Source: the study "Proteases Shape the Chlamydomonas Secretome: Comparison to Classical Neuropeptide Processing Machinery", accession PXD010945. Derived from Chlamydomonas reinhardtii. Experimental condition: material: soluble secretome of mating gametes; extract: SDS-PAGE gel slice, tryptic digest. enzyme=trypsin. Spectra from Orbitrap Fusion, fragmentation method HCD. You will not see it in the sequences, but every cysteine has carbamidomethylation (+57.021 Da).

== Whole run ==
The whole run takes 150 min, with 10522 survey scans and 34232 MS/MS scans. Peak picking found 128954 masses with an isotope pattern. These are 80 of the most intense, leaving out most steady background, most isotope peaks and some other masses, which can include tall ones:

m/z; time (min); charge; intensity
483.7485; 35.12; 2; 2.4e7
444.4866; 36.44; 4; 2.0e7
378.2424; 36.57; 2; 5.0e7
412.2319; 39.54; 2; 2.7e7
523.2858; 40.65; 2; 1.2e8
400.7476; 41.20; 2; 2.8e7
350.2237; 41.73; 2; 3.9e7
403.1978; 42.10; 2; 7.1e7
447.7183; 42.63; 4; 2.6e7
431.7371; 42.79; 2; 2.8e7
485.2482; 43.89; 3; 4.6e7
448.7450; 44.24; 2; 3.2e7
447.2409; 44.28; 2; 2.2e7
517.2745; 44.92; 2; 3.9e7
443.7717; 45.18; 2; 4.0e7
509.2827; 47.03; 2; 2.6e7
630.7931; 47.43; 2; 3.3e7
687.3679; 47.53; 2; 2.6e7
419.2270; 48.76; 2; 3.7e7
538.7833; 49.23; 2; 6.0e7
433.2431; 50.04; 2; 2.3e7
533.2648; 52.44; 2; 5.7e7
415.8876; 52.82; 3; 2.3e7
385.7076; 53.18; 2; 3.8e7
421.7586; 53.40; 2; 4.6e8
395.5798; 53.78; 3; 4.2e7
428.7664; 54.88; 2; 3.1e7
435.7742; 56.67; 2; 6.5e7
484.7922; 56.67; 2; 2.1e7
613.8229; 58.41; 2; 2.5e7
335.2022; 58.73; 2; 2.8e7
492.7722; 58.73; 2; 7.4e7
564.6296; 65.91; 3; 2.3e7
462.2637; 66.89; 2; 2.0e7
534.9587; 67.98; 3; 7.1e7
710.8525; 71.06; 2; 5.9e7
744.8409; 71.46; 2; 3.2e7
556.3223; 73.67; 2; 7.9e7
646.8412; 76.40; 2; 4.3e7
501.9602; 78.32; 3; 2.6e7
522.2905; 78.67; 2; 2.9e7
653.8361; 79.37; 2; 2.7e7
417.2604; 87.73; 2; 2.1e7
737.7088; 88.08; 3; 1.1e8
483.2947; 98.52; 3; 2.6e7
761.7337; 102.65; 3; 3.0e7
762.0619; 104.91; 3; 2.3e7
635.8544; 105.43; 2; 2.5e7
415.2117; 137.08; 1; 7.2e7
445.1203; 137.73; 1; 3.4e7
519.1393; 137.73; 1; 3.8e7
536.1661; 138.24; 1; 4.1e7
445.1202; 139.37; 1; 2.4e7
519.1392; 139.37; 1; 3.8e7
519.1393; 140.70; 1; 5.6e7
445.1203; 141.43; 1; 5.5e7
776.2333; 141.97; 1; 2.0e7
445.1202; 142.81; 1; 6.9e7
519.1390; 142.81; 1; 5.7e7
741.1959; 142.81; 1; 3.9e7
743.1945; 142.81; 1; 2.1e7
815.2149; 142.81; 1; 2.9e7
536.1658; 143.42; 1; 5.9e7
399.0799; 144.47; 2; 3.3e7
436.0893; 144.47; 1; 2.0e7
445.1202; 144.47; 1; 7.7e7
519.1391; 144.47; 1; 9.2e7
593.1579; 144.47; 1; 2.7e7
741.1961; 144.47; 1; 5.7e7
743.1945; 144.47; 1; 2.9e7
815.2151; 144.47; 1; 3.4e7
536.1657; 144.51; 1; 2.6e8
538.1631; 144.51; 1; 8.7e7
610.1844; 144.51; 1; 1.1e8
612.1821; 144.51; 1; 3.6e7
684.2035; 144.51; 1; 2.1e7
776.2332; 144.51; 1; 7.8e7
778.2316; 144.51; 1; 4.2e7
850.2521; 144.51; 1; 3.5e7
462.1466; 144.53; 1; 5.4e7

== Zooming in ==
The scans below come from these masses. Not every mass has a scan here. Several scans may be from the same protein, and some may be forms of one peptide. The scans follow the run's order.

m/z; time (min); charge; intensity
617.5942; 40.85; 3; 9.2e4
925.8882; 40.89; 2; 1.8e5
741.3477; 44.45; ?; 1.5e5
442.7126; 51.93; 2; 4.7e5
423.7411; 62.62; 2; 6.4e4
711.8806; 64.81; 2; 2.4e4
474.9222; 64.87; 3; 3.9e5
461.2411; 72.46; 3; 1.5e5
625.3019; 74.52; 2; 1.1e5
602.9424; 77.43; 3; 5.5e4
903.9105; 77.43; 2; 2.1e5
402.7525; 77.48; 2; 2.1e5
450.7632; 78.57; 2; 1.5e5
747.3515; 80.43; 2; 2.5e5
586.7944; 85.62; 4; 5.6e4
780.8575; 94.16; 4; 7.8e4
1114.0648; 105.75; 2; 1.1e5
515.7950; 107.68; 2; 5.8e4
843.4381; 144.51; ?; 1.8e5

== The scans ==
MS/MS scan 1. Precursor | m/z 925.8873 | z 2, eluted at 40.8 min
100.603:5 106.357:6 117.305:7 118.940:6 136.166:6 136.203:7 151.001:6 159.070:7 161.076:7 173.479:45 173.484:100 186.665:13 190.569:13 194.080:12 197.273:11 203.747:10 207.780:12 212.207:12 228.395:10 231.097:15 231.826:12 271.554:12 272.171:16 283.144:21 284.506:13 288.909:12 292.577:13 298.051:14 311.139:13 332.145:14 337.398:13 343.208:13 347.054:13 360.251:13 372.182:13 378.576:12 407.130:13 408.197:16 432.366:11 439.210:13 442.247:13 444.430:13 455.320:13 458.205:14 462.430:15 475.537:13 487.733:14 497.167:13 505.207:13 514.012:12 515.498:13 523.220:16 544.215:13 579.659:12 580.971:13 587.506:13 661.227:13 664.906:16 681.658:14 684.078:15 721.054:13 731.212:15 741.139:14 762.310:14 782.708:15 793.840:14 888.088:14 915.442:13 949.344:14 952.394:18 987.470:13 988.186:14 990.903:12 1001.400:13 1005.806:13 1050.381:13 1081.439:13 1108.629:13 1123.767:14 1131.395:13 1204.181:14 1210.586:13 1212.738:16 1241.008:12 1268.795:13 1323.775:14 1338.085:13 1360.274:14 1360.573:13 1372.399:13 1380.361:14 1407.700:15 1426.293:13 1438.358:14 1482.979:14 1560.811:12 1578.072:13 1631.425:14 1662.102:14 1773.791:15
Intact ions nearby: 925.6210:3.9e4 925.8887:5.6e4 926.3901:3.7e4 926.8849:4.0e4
Rank 1: YFTETQENSNM[+15.9949]M[+15.9949]APR
Certainty: 90%
Could also be: none found
Protein: Serine/threonine-protein phosphatase (CHLRE_06g308350v5, A8IMP0)
Matched peaks: 283.144 = a(2) | 952.394 = y(8) | 272.171 = y(2) | 523.220 = b(4)-H2O | 762.310 = y(13)-NH3²⁺ | 311.139 = b(2) | 1081.439 = y(9) | 343.208 = y(3)

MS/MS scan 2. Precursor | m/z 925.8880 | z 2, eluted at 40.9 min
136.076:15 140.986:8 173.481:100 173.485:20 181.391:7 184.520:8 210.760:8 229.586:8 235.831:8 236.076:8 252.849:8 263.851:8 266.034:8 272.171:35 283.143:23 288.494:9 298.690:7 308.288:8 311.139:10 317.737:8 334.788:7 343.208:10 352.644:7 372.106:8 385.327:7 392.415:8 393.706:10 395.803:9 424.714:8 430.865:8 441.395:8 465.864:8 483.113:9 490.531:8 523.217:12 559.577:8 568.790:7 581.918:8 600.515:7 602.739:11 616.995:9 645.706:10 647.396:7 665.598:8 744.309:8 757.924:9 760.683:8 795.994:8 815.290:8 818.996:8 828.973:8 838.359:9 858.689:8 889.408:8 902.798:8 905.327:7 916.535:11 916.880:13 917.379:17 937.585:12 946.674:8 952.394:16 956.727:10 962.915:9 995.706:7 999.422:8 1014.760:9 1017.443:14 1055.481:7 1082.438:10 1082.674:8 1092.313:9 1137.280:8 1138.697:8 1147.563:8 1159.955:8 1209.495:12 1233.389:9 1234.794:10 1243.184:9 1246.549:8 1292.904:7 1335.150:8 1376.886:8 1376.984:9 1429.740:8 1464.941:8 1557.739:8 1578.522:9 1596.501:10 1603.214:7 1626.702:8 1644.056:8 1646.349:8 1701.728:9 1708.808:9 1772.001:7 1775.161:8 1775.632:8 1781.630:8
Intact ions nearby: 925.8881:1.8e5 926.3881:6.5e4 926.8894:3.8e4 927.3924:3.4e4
The same precursor as scan 1 and at about the same time. Recurring here: that scan's b(2), y(2), y(3) and y(8).
Rank 1: YFTETQENSNM[+15.9949]M[+15.9949]APR
Certainty: 90%
Could also be: none found
Protein: Serine/threonine-protein phosphatase (CHLRE_06g308350v5, A8IMP0)
Matched peaks: 272.171 = y(2) | 283.143 = a(2) | 917.379 = p-NH3²⁺ | 952.394 = y(8) | 136.076 = immonium Y | 1017.443 = y(9)-CH4SO | 916.880 = p-H2O²⁺ | 523.217 = b(4)-H2O | 1209.495 = y(10) | 311.139 = b(2) | 1082.438 = b(9)-H2O | 343.208 = y(3) | 838.359 = y(7) | 1246.549 = y(11)-CH4SO

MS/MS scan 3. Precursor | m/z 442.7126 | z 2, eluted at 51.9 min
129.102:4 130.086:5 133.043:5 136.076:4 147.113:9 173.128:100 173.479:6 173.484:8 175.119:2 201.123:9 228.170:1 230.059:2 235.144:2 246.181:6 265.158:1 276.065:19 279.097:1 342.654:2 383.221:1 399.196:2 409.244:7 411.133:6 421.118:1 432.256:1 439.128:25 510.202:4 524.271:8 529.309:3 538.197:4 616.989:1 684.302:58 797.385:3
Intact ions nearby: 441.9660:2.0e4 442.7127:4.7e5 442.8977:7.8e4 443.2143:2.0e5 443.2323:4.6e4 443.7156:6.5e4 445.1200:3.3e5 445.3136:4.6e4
Rank 1: SLCDYVK
Certainty: 99%
Could also be: none found
Protein: Serine/threonine-protein phosphatase (CHLRE_06g308350v5, A8IMP0)
Matched peaks: 173.128 = a(2) | 684.302 = y(5) | 439.128 = internal CDY | 276.065 = internal CD | 201.123 = b(2) | 147.113 = y(1) | 524.271 = y(4) | 409.244 = y(3) | 246.181 = y(2) | 133.043 = immonium C(cam) | 130.086 = y(1)-NH3 | 129.102 = y(1)-H2O | 136.076 = immonium Y | 538.197 = internal CDYV | 797.385 = y(6) | 342.654 = y(5)²⁺ | 399.196 = y(6)²⁺ | 228.170 = y(2)-H2O | 279.097 = internal DY

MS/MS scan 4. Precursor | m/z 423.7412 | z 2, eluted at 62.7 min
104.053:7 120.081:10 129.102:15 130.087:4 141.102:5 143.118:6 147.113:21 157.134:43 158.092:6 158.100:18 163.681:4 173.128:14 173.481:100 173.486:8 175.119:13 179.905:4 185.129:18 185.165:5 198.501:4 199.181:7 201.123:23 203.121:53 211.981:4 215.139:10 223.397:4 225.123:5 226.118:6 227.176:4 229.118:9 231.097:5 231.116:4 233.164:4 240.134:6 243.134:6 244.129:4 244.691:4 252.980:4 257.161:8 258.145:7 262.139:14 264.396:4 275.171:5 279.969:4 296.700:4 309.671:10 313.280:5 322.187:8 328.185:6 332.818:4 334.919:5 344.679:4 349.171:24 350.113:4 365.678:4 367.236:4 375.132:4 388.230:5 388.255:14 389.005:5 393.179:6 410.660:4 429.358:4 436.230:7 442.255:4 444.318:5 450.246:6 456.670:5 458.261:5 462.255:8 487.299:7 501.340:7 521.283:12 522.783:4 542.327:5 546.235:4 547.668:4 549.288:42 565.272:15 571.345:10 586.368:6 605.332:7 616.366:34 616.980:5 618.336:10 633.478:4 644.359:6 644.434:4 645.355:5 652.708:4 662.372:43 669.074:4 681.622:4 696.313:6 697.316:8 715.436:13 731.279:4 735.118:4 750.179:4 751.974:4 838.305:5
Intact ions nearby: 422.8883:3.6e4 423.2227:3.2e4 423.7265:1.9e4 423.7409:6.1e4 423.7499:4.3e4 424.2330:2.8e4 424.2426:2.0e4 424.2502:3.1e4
Rank 1: MVDILQK
Certainty: 99%
Could also be: none found
Protein: Uncharacterized protein (CHLRE_07g345500v5, A0A2K3DKY9)
Matched peaks: 203.121 = a(2) | 616.366 = y(5) | 147.113 = y(1) | 129.102 = y(1)-H2O | 388.255 = y(3) | 715.436 = y(6) | 257.161 = y(2)-H2O | 501.340 = y(4) | 104.053 = immonium M | 258.145 = y(2)-NH3 | 275.171 = y(2) | 231.116 = b(2) | 130.087 = y(1)-NH3

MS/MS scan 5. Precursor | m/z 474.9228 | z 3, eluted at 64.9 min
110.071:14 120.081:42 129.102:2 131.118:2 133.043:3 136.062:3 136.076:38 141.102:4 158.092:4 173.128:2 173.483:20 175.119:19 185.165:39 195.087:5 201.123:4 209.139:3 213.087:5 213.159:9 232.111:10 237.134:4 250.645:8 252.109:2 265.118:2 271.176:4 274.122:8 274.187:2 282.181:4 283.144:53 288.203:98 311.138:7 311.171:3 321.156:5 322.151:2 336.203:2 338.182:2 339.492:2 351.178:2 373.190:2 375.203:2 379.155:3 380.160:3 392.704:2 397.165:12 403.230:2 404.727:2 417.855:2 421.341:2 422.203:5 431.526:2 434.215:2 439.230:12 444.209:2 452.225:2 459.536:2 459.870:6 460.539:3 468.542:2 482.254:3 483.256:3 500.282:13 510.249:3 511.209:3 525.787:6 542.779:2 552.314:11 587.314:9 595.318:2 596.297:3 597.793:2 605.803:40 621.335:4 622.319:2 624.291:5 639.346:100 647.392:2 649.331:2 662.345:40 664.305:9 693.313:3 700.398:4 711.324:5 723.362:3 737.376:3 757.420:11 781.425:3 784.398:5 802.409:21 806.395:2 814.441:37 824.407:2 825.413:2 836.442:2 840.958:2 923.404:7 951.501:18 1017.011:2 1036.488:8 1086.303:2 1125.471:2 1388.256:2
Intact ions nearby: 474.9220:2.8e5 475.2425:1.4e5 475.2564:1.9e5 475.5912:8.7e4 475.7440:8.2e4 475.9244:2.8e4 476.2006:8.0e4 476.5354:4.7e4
Rank 1: VLCVHGGLSPDIR
Certainty: 99%
Could also be: none found
Protein: Serine/threonine-protein phosphatase (CHLRE_06g308350v5, A8IMP0)
Matched peaks: 288.203 = y(2) | 605.803 = y(11)²⁺ | 662.345 = y(12)²⁺ | 185.165 = a(2) | 814.441 = y(8) | 175.119 = y(1) | 951.501 = y(9) | 110.071 = immonium H | 500.282 = y(4) | 397.165 = internal CVH | 757.420 = y(7) | 587.314 = y(5) | 213.159 = b(2) | 274.122 = internal LC | 250.645 = y(4)²⁺ | 525.787 = y(10)²⁺ | 213.087 = internal PD | 195.087 = internal HG | 700.398 = y(6) | 237.134 = internal VH | 201.123 = internal LS | 158.092 = y(1)-NH3 | 271.176 = y(2)-NH3 | 483.256 = y(4)-NH3 | 723.362 = b(7) | 510.249 = internal LCVH | 133.043 = immonium C(cam) | 209.139 = internal VH-CO | 373.190 = b(3) | 403.230 = y(3) | 173.128 = internal LS-CO | 836.442 = b(8) | 252.109 = internal HGG | 351.178 = internal VHGG

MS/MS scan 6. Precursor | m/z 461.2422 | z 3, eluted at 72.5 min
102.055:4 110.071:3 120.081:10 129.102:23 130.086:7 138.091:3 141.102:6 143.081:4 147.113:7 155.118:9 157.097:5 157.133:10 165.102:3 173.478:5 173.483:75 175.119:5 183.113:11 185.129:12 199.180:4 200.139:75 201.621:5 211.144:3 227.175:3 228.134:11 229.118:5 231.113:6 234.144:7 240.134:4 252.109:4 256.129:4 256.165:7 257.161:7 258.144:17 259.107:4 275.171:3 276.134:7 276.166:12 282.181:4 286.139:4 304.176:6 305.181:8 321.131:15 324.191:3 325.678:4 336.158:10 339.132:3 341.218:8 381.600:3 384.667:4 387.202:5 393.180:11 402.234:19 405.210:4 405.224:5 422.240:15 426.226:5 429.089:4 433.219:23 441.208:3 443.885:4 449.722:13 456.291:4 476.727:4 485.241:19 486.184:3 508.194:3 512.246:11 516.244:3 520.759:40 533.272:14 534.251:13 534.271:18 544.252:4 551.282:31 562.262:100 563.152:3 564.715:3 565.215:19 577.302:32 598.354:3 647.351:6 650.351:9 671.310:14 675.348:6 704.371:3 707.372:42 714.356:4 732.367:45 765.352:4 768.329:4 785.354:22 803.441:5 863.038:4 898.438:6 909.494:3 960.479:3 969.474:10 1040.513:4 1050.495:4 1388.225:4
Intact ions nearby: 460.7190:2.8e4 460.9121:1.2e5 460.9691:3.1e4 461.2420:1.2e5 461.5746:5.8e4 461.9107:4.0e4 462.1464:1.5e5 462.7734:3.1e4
Rank 1: RFEELGVEFQK
Certainty: 99%
Could also be: none found
Protein: Lactoylglutathione lyase (CHLRE_04g216100v5, A0A2K3DTQ5)
Matched peaks: 562.262 = b(4) | 732.367 = b(6) | 707.372 = y(6) | 551.282 = y(4) | 129.102 = y(1)-H2O | 433.219 = b(3) | 258.144 = y(2)-NH3 | 422.240 = y(3) | 533.272 = y(4)-H2O | 534.251 = y(4)-NH3 | 120.081 = immonium F | 650.351 = y(5) | 147.113 = y(1) | 257.161 = y(2)-H2O | 130.086 = y(1)-NH3 | 304.176 = b(2) | 675.348 = b(5) | 647.351 = a(5) | 405.224 = a(3) | 102.055 = immonium E | 286.139 = internal GVE | 714.356 = b(6)-H2O | 544.252 = b(4)-H2O | 325.678 = y(5)²⁺ | 405.210 = y(3)-NH3 | 704.371 = a(6) | 275.171 = y(2) | 960.479 = b(8) | 138.091 = y(2)²⁺
Looks chimeric with: NLLAALNHEETR/3 at m/z 460.91, with 175.119 = y(1) | 228.134 = b(2) | 276.166 = y(2) | 341.218 = b(3) | 671.310 = y(5) | 785.354 = y(6) | 898.438 = y(7) | 969.474 = y(8) | 1040.513 = y(9)

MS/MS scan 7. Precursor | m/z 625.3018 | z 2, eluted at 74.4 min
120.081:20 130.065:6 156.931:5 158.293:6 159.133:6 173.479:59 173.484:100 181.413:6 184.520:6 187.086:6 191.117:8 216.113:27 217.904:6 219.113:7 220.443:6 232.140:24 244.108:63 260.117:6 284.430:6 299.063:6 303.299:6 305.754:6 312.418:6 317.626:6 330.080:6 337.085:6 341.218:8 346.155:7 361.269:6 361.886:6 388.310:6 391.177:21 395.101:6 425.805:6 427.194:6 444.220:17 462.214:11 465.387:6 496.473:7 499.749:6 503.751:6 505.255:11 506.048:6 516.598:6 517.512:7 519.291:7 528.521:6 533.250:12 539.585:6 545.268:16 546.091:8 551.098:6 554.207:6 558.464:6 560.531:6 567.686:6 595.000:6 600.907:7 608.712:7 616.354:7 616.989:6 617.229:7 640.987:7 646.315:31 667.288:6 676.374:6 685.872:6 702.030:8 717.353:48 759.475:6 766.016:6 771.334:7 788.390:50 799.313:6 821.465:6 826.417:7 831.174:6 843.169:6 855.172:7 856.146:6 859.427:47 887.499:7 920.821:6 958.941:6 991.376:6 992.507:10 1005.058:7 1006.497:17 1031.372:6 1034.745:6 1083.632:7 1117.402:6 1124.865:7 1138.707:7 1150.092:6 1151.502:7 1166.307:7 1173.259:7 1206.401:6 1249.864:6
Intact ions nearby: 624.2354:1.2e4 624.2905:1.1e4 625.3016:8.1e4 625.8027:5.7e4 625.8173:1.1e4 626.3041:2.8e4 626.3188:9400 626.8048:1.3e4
Rank 1: GWFAAATTPDGR
Certainty: 99%
Could also be: none found
Protein: Uncharacterized protein (CHLRE_03g146447v5, A0A2K3DVE8)
Matched peaks: 244.108 = b(2) | 788.390 = y(8) | 717.353 = y(7) | 859.427 = y(9) | 646.315 = y(6) | 216.113 = a(2) | 232.140 = y(2) | 391.177 = b(3) | 120.081 = immonium F | 1006.497 = y(10) | 444.220 = y(4) | 545.268 = y(5) | 533.250 = b(5) | 505.255 = a(5) | 462.214 = b(4) | 427.194 = y(4)-NH3 | 503.751 = y(10)²⁺

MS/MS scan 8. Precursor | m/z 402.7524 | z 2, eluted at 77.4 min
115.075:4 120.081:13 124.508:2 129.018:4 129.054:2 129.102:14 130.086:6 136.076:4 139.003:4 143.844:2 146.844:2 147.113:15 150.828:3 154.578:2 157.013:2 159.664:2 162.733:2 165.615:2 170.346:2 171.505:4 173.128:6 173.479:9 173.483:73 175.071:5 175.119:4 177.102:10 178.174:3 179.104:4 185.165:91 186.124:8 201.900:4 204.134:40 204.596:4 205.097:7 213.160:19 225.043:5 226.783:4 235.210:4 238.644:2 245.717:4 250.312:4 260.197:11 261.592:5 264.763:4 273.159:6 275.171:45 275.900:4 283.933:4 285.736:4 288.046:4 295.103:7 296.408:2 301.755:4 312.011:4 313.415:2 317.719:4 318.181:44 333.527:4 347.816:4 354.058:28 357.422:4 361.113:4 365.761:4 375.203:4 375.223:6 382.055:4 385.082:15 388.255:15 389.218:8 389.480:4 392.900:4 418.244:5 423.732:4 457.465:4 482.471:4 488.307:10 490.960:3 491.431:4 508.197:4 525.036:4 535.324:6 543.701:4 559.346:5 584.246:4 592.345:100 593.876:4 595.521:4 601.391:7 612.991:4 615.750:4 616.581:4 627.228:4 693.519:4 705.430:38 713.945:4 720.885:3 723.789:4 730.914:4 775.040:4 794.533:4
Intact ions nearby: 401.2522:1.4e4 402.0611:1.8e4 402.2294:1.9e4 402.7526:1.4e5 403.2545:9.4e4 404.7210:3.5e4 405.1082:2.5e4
Rank 1: VLGFLAGK
Certainty: 99%
Could also be: none found
Protein: Nucleoside phosphorylase domain-containing protein (CHLRE_03g162550v5, A0A2K3DWH6)
Matched peaks: 592.345 = y(6) | 185.165 = a(2) | 275.171 = y(3) | 318.181 = internal LGF | 204.134 = y(2) | 705.430 = y(7) | 213.160 = b(2) | 388.255 = y(4) | 147.113 = y(1) | 129.102 = y(1)-H2O | 120.081 = immonium F | 177.102 = internal GF-CO | 389.218 = internal GFLA | 186.124 = y(2)-H2O | 205.097 = internal GF | 535.324 = y(5) | 130.086 = y(1)-NH3

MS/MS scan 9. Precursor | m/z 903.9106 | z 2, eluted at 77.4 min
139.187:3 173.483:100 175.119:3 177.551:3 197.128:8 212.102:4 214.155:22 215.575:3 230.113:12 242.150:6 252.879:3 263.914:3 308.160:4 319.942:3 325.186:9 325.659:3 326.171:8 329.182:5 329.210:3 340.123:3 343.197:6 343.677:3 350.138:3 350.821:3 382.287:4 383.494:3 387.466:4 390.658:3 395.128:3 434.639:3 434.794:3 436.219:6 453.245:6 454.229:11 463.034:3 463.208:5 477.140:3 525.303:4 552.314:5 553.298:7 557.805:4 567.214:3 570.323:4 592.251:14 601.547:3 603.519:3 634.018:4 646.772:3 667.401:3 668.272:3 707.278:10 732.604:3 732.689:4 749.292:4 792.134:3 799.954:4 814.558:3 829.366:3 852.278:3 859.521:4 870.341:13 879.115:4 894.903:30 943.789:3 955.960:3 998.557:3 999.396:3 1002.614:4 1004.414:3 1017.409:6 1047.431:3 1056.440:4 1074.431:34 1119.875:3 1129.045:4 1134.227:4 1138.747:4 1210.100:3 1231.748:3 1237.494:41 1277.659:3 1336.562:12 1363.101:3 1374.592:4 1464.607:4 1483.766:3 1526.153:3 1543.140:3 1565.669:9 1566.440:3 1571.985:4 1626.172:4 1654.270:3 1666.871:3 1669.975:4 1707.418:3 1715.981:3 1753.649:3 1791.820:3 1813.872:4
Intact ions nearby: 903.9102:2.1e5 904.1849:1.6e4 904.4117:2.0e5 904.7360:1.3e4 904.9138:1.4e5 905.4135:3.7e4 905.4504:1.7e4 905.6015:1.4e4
Rank 1: QITQVYGFYDECQR
Certainty: 99%
Could also be: none found
Protein: Serine/threonine-protein phosphatase (CHLRE_06g308350v5, A8IMP0)
Matched peaks: 1237.494 = y(9) | 1074.431 = y(8) | 894.903 = p-H2O²⁺ | 214.155 = a(2) | 592.251 = y(4) | 870.341 = y(6) | 1336.562 = y(10) | 230.113 = internal TQ | 454.229 = b(4)-NH3 | 707.278 = y(5) | 325.186 = b(3)-H2O | 1565.669 = y(12) | 326.171 = b(3)-NH3 | 553.298 = b(5)-NH3 | 242.150 = b(2) | 343.197 = b(3) | 1017.409 = y(7) | 453.245 = b(4)-H2O | 329.182 = internal TQV | 463.208 = y(3) | 552.314 = b(5)-H2O | 212.102 = internal TQ-H2O | 570.323 = b(5) | 175.119 = y(1) | 999.396 = y(7)-H2O

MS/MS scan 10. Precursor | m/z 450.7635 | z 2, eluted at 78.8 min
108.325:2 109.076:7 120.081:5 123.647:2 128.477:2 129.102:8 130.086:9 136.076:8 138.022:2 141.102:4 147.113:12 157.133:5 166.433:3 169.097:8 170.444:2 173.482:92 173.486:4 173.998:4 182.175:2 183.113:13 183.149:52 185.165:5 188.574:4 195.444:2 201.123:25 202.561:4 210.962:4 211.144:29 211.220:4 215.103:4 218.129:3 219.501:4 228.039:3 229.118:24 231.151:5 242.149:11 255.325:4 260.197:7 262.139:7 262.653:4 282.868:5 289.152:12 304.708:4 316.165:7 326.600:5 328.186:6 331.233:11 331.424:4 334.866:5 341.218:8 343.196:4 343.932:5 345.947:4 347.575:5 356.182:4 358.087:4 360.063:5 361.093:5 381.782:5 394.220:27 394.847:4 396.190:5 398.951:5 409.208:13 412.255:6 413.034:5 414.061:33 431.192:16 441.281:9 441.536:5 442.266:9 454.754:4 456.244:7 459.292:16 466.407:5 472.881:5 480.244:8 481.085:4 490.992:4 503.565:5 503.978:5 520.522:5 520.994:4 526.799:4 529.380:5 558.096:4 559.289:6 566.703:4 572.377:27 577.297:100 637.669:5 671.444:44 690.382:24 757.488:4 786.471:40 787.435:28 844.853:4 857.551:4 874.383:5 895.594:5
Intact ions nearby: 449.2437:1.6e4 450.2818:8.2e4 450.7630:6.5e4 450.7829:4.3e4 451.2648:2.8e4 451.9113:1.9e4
Rank 1: IPLPAFDK
Certainty: 99%
Could also be: none found
Protein: Nucleoside phosphorylase domain-containing protein (CHLRE_03g162550v5, A0A2K3DWH6)
Matched peaks: 577.297 = y(5) | 183.149 = a(2) | 211.144 = b(2) | 787.435 = y(7) | 394.220 = y(7)²⁺ | 690.382 = y(6) | 431.192 = internal PAFD | 409.208 = y(3) | 289.152 = y(5)²⁺ | 147.113 = y(1) | 130.086 = y(1)-NH3 | 480.244 = y(4) | 129.102 = y(1)-H2O | 316.165 = internal PAF | 262.139 = y(2) | 559.289 = y(5)-H2O | 120.081 = immonium F
Looks chimeric with: IDVIQALK/2 at m/z 450.28, with 229.118 = b(2) | 260.197 = y(2) | 328.186 = b(3) | 331.233 = y(3) | 459.292 = y(4) | 572.377 = y(5) | 671.444 = y(6) | 786.471 = y(7)

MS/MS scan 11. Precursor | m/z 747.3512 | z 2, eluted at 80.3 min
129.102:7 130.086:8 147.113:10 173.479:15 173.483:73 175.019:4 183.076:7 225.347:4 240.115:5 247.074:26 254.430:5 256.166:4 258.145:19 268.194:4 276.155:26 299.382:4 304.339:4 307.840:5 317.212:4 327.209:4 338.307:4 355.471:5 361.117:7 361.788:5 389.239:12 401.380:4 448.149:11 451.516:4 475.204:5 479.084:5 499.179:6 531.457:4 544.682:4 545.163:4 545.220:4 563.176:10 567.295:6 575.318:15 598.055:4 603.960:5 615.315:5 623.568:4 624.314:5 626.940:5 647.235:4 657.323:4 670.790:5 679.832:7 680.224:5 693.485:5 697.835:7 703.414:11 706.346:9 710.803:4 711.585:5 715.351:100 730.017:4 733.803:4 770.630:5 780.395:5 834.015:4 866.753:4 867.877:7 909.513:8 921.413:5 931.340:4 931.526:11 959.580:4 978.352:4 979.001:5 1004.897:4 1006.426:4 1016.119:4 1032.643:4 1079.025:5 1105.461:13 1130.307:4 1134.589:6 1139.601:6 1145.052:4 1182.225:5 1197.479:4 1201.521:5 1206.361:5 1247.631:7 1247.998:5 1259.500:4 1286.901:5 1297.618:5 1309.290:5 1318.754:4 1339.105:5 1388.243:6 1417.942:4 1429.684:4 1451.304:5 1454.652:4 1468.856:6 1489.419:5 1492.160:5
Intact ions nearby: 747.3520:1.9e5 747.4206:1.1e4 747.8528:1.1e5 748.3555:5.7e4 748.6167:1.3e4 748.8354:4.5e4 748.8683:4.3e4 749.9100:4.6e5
Rank 1: [+42.0106]-GM[+15.9949]NSDLDKWIEK
Certainty: 99%
Could also be: none found
Protein: Serine/threonine-protein phosphatase (CHLRE_06g308350v5, A8IMP0)
Matched peaks: 715.351 = p-CH4SO²⁺ | 276.155 = y(2) | 247.074 = b(2) | 258.145 = y(2)-H2O | 575.318 = y(4) | 1105.461 = b(9) | 389.239 = y(3) | 931.526 = y(7) | 448.149 = b(4) | 703.414 = y(5) | 147.113 = y(1) | 563.176 = b(5) | 130.086 = y(1)-NH3 | 129.102 = y(1)-H2O | 697.835 = y(11)²⁺ | 361.117 = b(3) | 183.076 = b(2)-CH4SO | 1247.631 = y(10) | 567.295 = y(9)²⁺ | 499.179 = b(5)-CH4SO | 624.314 = y(10)²⁺ | 1201.521 = b(10)-NH3 | 615.315 = y(10)-H2O²⁺ | 545.163 = b(5)-H2O

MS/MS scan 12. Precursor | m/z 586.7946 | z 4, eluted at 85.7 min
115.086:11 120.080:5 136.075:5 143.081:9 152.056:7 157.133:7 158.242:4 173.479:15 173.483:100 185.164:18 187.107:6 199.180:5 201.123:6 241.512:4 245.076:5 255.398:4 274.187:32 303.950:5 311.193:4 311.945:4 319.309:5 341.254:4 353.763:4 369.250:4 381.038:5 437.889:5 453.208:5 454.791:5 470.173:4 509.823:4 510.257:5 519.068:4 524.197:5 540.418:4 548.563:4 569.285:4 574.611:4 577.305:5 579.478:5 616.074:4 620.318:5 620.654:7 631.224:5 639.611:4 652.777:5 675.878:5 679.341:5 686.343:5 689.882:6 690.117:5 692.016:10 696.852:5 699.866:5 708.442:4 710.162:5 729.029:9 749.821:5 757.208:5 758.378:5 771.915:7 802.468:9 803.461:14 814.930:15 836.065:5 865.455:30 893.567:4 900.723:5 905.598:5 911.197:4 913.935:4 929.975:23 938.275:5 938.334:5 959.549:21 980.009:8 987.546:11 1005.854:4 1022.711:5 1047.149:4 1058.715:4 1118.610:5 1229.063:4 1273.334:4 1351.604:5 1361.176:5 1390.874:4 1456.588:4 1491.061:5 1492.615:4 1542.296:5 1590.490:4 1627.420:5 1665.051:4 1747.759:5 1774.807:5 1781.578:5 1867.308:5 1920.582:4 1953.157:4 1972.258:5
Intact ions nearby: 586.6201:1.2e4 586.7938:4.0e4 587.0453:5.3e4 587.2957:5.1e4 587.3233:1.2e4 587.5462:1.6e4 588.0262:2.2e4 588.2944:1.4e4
Rank 1: AAEDVETSYIHFRPIPEDVR
Certainty: 90%
Could also be: none found
Protein: Maf-like protein (CHLRE_12g514800v5, A0A2K3D3R1)
Matched peaks: 274.187 = y(2) | 865.455 = y(14)²⁺ | 929.975 = y(15)²⁺ | 814.930 = y(13)²⁺ | 115.086 = a(2) | 143.081 = b(2) | 620.654 = y(15)³⁺ M+1 | 689.882 = y(11)²⁺ | 136.075 = immonium Y | 758.378 = y(19)³⁺ | 620.318 = y(15)³⁺ | 577.305 = y(14)³⁺ | 120.080 = immonium F

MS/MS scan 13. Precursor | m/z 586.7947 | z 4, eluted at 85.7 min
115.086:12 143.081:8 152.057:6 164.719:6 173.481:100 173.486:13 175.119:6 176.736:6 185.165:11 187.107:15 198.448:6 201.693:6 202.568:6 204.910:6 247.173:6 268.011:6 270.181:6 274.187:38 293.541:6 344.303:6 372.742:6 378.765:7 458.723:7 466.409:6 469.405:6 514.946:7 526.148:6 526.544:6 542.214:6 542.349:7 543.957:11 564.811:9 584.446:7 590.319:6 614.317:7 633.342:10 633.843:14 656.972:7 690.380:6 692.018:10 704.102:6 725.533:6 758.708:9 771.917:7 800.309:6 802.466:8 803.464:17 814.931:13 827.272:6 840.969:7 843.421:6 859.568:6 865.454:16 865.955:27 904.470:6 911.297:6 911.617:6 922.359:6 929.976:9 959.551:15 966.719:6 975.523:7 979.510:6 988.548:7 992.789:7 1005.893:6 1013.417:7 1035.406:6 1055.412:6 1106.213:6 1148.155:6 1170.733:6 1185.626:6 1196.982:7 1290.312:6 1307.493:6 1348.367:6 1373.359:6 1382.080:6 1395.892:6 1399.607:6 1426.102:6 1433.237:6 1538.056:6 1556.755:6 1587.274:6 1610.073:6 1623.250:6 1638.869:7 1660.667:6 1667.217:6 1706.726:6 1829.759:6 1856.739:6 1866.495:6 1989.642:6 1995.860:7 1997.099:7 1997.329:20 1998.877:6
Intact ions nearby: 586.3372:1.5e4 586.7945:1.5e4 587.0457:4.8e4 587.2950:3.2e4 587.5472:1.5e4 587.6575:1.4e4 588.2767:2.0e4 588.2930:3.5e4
The same precursor as scan 12 and at about the same time. Recurring here: scan 12's b(2), y(2), y(13)²⁺, y(14)²⁺ and y(15)²⁺.
Rank 1: AAEDVETSYIHFRPIPEDVR
Certainty: 90%
Could also be: none found
Protein: Maf-like protein (CHLRE_12g514800v5, A0A2K3D3R1)
Matched peaks: 274.187 = y(2) | 865.955 = y(14)²⁺ M+1 | 865.454 = y(14)²⁺ | 633.843 = y(10)²⁺ M+1 | 814.931 = y(13)²⁺ | 115.086 = a(2) | 633.342 = y(10)²⁺ | 564.811 = y(9)²⁺ | 929.976 = y(15)²⁺ | 143.081 = b(2) | 175.119 = y(1) | 979.510 = y(16)²⁺

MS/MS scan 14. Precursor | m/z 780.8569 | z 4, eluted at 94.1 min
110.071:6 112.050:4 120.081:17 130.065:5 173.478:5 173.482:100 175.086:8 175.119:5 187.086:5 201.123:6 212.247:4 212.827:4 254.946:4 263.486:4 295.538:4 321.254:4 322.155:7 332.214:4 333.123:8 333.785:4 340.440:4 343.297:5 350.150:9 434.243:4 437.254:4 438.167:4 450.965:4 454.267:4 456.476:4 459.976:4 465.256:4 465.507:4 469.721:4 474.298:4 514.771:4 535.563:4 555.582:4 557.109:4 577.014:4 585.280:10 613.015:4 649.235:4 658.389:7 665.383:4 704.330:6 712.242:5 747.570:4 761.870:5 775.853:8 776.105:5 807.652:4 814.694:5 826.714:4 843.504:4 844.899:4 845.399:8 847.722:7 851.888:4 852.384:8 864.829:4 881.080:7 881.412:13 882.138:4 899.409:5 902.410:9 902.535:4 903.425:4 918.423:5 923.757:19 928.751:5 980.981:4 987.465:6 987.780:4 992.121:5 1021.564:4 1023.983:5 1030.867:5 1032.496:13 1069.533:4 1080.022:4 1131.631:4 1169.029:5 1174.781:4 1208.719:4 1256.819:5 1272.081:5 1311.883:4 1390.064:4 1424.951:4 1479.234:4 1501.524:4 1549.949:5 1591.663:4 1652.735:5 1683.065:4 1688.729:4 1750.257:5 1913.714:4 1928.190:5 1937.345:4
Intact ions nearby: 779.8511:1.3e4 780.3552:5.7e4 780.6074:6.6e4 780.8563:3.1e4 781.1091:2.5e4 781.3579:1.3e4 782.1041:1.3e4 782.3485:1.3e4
Rank 1: no peptide assigned

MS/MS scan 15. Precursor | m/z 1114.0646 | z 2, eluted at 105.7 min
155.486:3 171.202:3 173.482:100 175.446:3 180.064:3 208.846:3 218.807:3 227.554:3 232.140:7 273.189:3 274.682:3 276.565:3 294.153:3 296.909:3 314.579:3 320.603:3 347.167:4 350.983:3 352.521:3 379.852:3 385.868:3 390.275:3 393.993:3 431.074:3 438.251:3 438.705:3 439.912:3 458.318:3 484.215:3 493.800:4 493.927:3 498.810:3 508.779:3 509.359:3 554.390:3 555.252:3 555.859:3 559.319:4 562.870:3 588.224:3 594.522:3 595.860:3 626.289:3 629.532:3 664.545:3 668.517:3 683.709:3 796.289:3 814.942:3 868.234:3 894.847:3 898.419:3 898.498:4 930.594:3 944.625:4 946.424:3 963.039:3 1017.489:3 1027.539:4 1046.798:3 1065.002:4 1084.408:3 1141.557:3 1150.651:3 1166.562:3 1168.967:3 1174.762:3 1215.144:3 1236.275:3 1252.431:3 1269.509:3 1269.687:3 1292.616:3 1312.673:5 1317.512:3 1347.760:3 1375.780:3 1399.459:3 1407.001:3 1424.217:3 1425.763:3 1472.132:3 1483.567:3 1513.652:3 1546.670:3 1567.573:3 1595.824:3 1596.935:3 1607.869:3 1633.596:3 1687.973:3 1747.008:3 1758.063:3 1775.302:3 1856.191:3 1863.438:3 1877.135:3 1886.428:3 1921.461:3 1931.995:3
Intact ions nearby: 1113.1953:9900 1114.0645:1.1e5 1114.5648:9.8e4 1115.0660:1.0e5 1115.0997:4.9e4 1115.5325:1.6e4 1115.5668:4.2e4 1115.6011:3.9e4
Rank 1: unknown

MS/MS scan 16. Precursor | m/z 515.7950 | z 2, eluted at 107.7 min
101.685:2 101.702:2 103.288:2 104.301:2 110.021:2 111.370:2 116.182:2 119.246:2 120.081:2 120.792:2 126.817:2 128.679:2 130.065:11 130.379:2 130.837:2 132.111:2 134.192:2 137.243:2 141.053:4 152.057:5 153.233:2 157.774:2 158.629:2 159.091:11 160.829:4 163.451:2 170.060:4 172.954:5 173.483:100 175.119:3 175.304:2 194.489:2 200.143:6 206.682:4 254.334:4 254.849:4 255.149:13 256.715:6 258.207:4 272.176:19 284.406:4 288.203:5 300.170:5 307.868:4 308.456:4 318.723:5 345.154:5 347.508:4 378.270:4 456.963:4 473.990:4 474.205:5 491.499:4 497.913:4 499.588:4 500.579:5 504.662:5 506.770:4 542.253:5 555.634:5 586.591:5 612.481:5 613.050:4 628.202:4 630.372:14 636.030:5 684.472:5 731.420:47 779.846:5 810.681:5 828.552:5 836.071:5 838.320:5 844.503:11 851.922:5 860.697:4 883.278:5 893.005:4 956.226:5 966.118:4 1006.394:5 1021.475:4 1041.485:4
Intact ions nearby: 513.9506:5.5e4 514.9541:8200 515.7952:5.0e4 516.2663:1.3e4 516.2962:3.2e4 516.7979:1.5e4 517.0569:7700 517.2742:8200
Rank 1: WLTGWVLR
Certainty: 99%
Could also be: none found
Protein: Uncharacterized protein (CHLRE_07g345500v5, A0A2K3DKY9)
Matched peaks: 731.420 = y(6) | 272.176 = a(2) | 630.372 = y(5) | 159.091 = immonium W | 844.503 = y(7) | 300.170 = b(2) | 288.203 = y(2) | 345.154 = internal TGW | 175.119 = y(1)

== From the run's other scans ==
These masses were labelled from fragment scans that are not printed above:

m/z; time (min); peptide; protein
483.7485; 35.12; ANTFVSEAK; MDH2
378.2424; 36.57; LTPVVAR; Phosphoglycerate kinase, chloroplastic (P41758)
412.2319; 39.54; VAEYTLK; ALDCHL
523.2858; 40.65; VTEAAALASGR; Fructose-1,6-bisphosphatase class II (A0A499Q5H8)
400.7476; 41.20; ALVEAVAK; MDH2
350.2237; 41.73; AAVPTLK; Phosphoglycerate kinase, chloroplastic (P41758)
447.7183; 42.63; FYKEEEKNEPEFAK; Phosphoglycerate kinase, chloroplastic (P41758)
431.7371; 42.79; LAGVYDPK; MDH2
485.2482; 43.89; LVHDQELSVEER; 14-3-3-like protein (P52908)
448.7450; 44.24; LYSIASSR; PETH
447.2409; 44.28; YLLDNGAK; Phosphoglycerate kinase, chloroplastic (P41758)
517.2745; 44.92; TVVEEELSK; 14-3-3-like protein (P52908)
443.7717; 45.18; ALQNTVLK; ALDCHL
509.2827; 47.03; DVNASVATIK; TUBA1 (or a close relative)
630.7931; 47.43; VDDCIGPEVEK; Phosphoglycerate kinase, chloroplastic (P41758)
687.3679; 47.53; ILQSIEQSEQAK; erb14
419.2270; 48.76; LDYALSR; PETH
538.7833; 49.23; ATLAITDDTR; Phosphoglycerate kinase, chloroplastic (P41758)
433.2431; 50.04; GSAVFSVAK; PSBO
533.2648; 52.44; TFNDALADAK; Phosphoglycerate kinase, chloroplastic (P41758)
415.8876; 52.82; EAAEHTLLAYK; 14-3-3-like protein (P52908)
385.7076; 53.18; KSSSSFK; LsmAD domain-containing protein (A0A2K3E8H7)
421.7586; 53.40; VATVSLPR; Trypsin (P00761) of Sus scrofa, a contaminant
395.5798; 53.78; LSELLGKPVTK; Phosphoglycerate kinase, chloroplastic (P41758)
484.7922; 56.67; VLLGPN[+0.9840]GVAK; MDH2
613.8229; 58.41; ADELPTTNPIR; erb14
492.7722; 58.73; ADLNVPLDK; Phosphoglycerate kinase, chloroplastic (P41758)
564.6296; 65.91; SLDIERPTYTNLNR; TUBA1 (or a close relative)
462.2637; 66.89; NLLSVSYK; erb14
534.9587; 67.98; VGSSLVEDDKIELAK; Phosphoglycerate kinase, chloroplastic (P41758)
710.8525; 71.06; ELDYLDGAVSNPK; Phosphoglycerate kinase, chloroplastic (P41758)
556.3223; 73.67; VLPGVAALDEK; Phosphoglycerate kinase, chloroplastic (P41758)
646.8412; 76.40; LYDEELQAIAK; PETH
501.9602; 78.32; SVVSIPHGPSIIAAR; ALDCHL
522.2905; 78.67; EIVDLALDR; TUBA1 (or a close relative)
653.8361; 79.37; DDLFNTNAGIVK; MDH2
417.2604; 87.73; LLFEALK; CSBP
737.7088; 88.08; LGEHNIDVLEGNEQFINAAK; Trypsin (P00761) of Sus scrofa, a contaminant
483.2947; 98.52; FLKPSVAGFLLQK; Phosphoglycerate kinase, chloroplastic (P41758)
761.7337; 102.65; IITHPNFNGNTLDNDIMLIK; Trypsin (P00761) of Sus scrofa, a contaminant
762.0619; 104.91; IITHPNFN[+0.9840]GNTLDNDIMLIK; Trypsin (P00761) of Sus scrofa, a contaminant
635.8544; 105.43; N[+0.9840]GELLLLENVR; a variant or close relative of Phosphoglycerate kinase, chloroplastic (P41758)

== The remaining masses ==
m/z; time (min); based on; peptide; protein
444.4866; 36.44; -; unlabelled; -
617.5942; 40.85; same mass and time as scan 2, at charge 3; YFTETQENSNM[+15.9949]M[+15.9949]APR; Serine/threonine-protein phosphatase (A8IMP0)
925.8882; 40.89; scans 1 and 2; YFTETQENSNM[+15.9949]M[+15.9949]APR; Serine/threonine-protein phosphatase (A8IMP0)
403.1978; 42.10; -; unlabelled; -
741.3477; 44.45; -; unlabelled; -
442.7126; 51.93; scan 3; SLCDYVK; Serine/threonine-protein phosphatase (A8IMP0)
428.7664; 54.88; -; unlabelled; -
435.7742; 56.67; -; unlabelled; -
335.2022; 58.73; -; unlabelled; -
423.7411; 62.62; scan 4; MVDILQK; Uncharacterized protein (A0A2K3DKY9)
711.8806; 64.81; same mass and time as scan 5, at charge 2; VLCVHGGLSPDIR; Serine/threonine-protein phosphatase (A8IMP0)
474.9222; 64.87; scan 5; VLCVHGGLSPDIR; Serine/threonine-protein phosphatase (A8IMP0)
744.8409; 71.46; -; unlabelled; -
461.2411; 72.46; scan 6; RFEELGVEFQK; Lactoylglutathione lyase (A0A2K3DTQ5)
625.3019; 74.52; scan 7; GWFAAATTPDGR; Uncharacterized protein (A0A2K3DVE8)
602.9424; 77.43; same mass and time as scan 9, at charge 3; QITQVYGFYDECQR; Serine/threonine-protein phosphatase (A8IMP0)
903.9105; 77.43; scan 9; QITQVYGFYDECQR; Serine/threonine-protein phosphatase (A8IMP0)
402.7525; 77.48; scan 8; VLGFLAGK; Nucleoside phosphorylase domain-containing protein (A0A2K3DWH6)
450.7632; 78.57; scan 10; IPLPAFDK; Nucleoside phosphorylase domain-containing protein (A0A2K3DWH6)
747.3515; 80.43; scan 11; [+42.0106]-GM[+15.9949]NSDLDKWIEK; Serine/threonine-protein phosphatase (A8IMP0)
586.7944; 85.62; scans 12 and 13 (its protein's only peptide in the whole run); AAEDVETSYIHFRPIPEDVR; Maf-like protein (A0A2K3D3R1) (rests on one peptide)
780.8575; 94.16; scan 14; unlabelled; -
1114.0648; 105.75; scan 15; unlabelled; -
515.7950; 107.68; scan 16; WLTGWVLR; Uncharacterized protein (A0A2K3DKY9)
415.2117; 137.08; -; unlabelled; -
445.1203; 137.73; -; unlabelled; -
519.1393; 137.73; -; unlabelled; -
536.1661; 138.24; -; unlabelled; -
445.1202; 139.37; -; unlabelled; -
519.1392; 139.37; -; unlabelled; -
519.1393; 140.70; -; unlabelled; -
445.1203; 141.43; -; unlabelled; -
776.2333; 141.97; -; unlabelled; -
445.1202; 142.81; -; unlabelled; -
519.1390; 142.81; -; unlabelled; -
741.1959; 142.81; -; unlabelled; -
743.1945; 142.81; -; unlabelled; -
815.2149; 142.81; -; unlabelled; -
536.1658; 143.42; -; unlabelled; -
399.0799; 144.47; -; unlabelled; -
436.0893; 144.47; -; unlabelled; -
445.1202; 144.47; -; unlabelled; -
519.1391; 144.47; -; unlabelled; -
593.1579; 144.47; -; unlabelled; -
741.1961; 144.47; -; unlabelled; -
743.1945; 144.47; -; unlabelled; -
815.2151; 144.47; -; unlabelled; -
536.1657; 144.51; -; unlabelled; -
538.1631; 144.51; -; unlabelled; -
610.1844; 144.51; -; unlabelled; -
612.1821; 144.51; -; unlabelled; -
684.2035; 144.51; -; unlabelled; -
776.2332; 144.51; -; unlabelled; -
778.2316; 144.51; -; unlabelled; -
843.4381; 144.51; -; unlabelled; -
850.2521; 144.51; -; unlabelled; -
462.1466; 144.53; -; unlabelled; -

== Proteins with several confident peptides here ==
- Scans 1, 2, 3, 5, 9 and 11: 5 peptides of Serine/threonine-protein phosphatase (CHLRE_06g308350v5, A8IMP0). These scans cover residues 2-13, 27-33, 119-132, 160-172 and 286-300 of its 307 residues.
- Scans 4 and 16: 2 peptides of Uncharacterized protein (CHLRE_07g345500v5, A0A2K3DKY9). These scans cover residues 99-106 and 237-243 of its 275 residues.
- Scans 8 and 10: 2 peptides of Nucleoside phosphorylase domain-containing protein (CHLRE_03g162550v5, A0A2K3DWH6). These scans cover residues 109-116 and 221-228 of its 233 residues.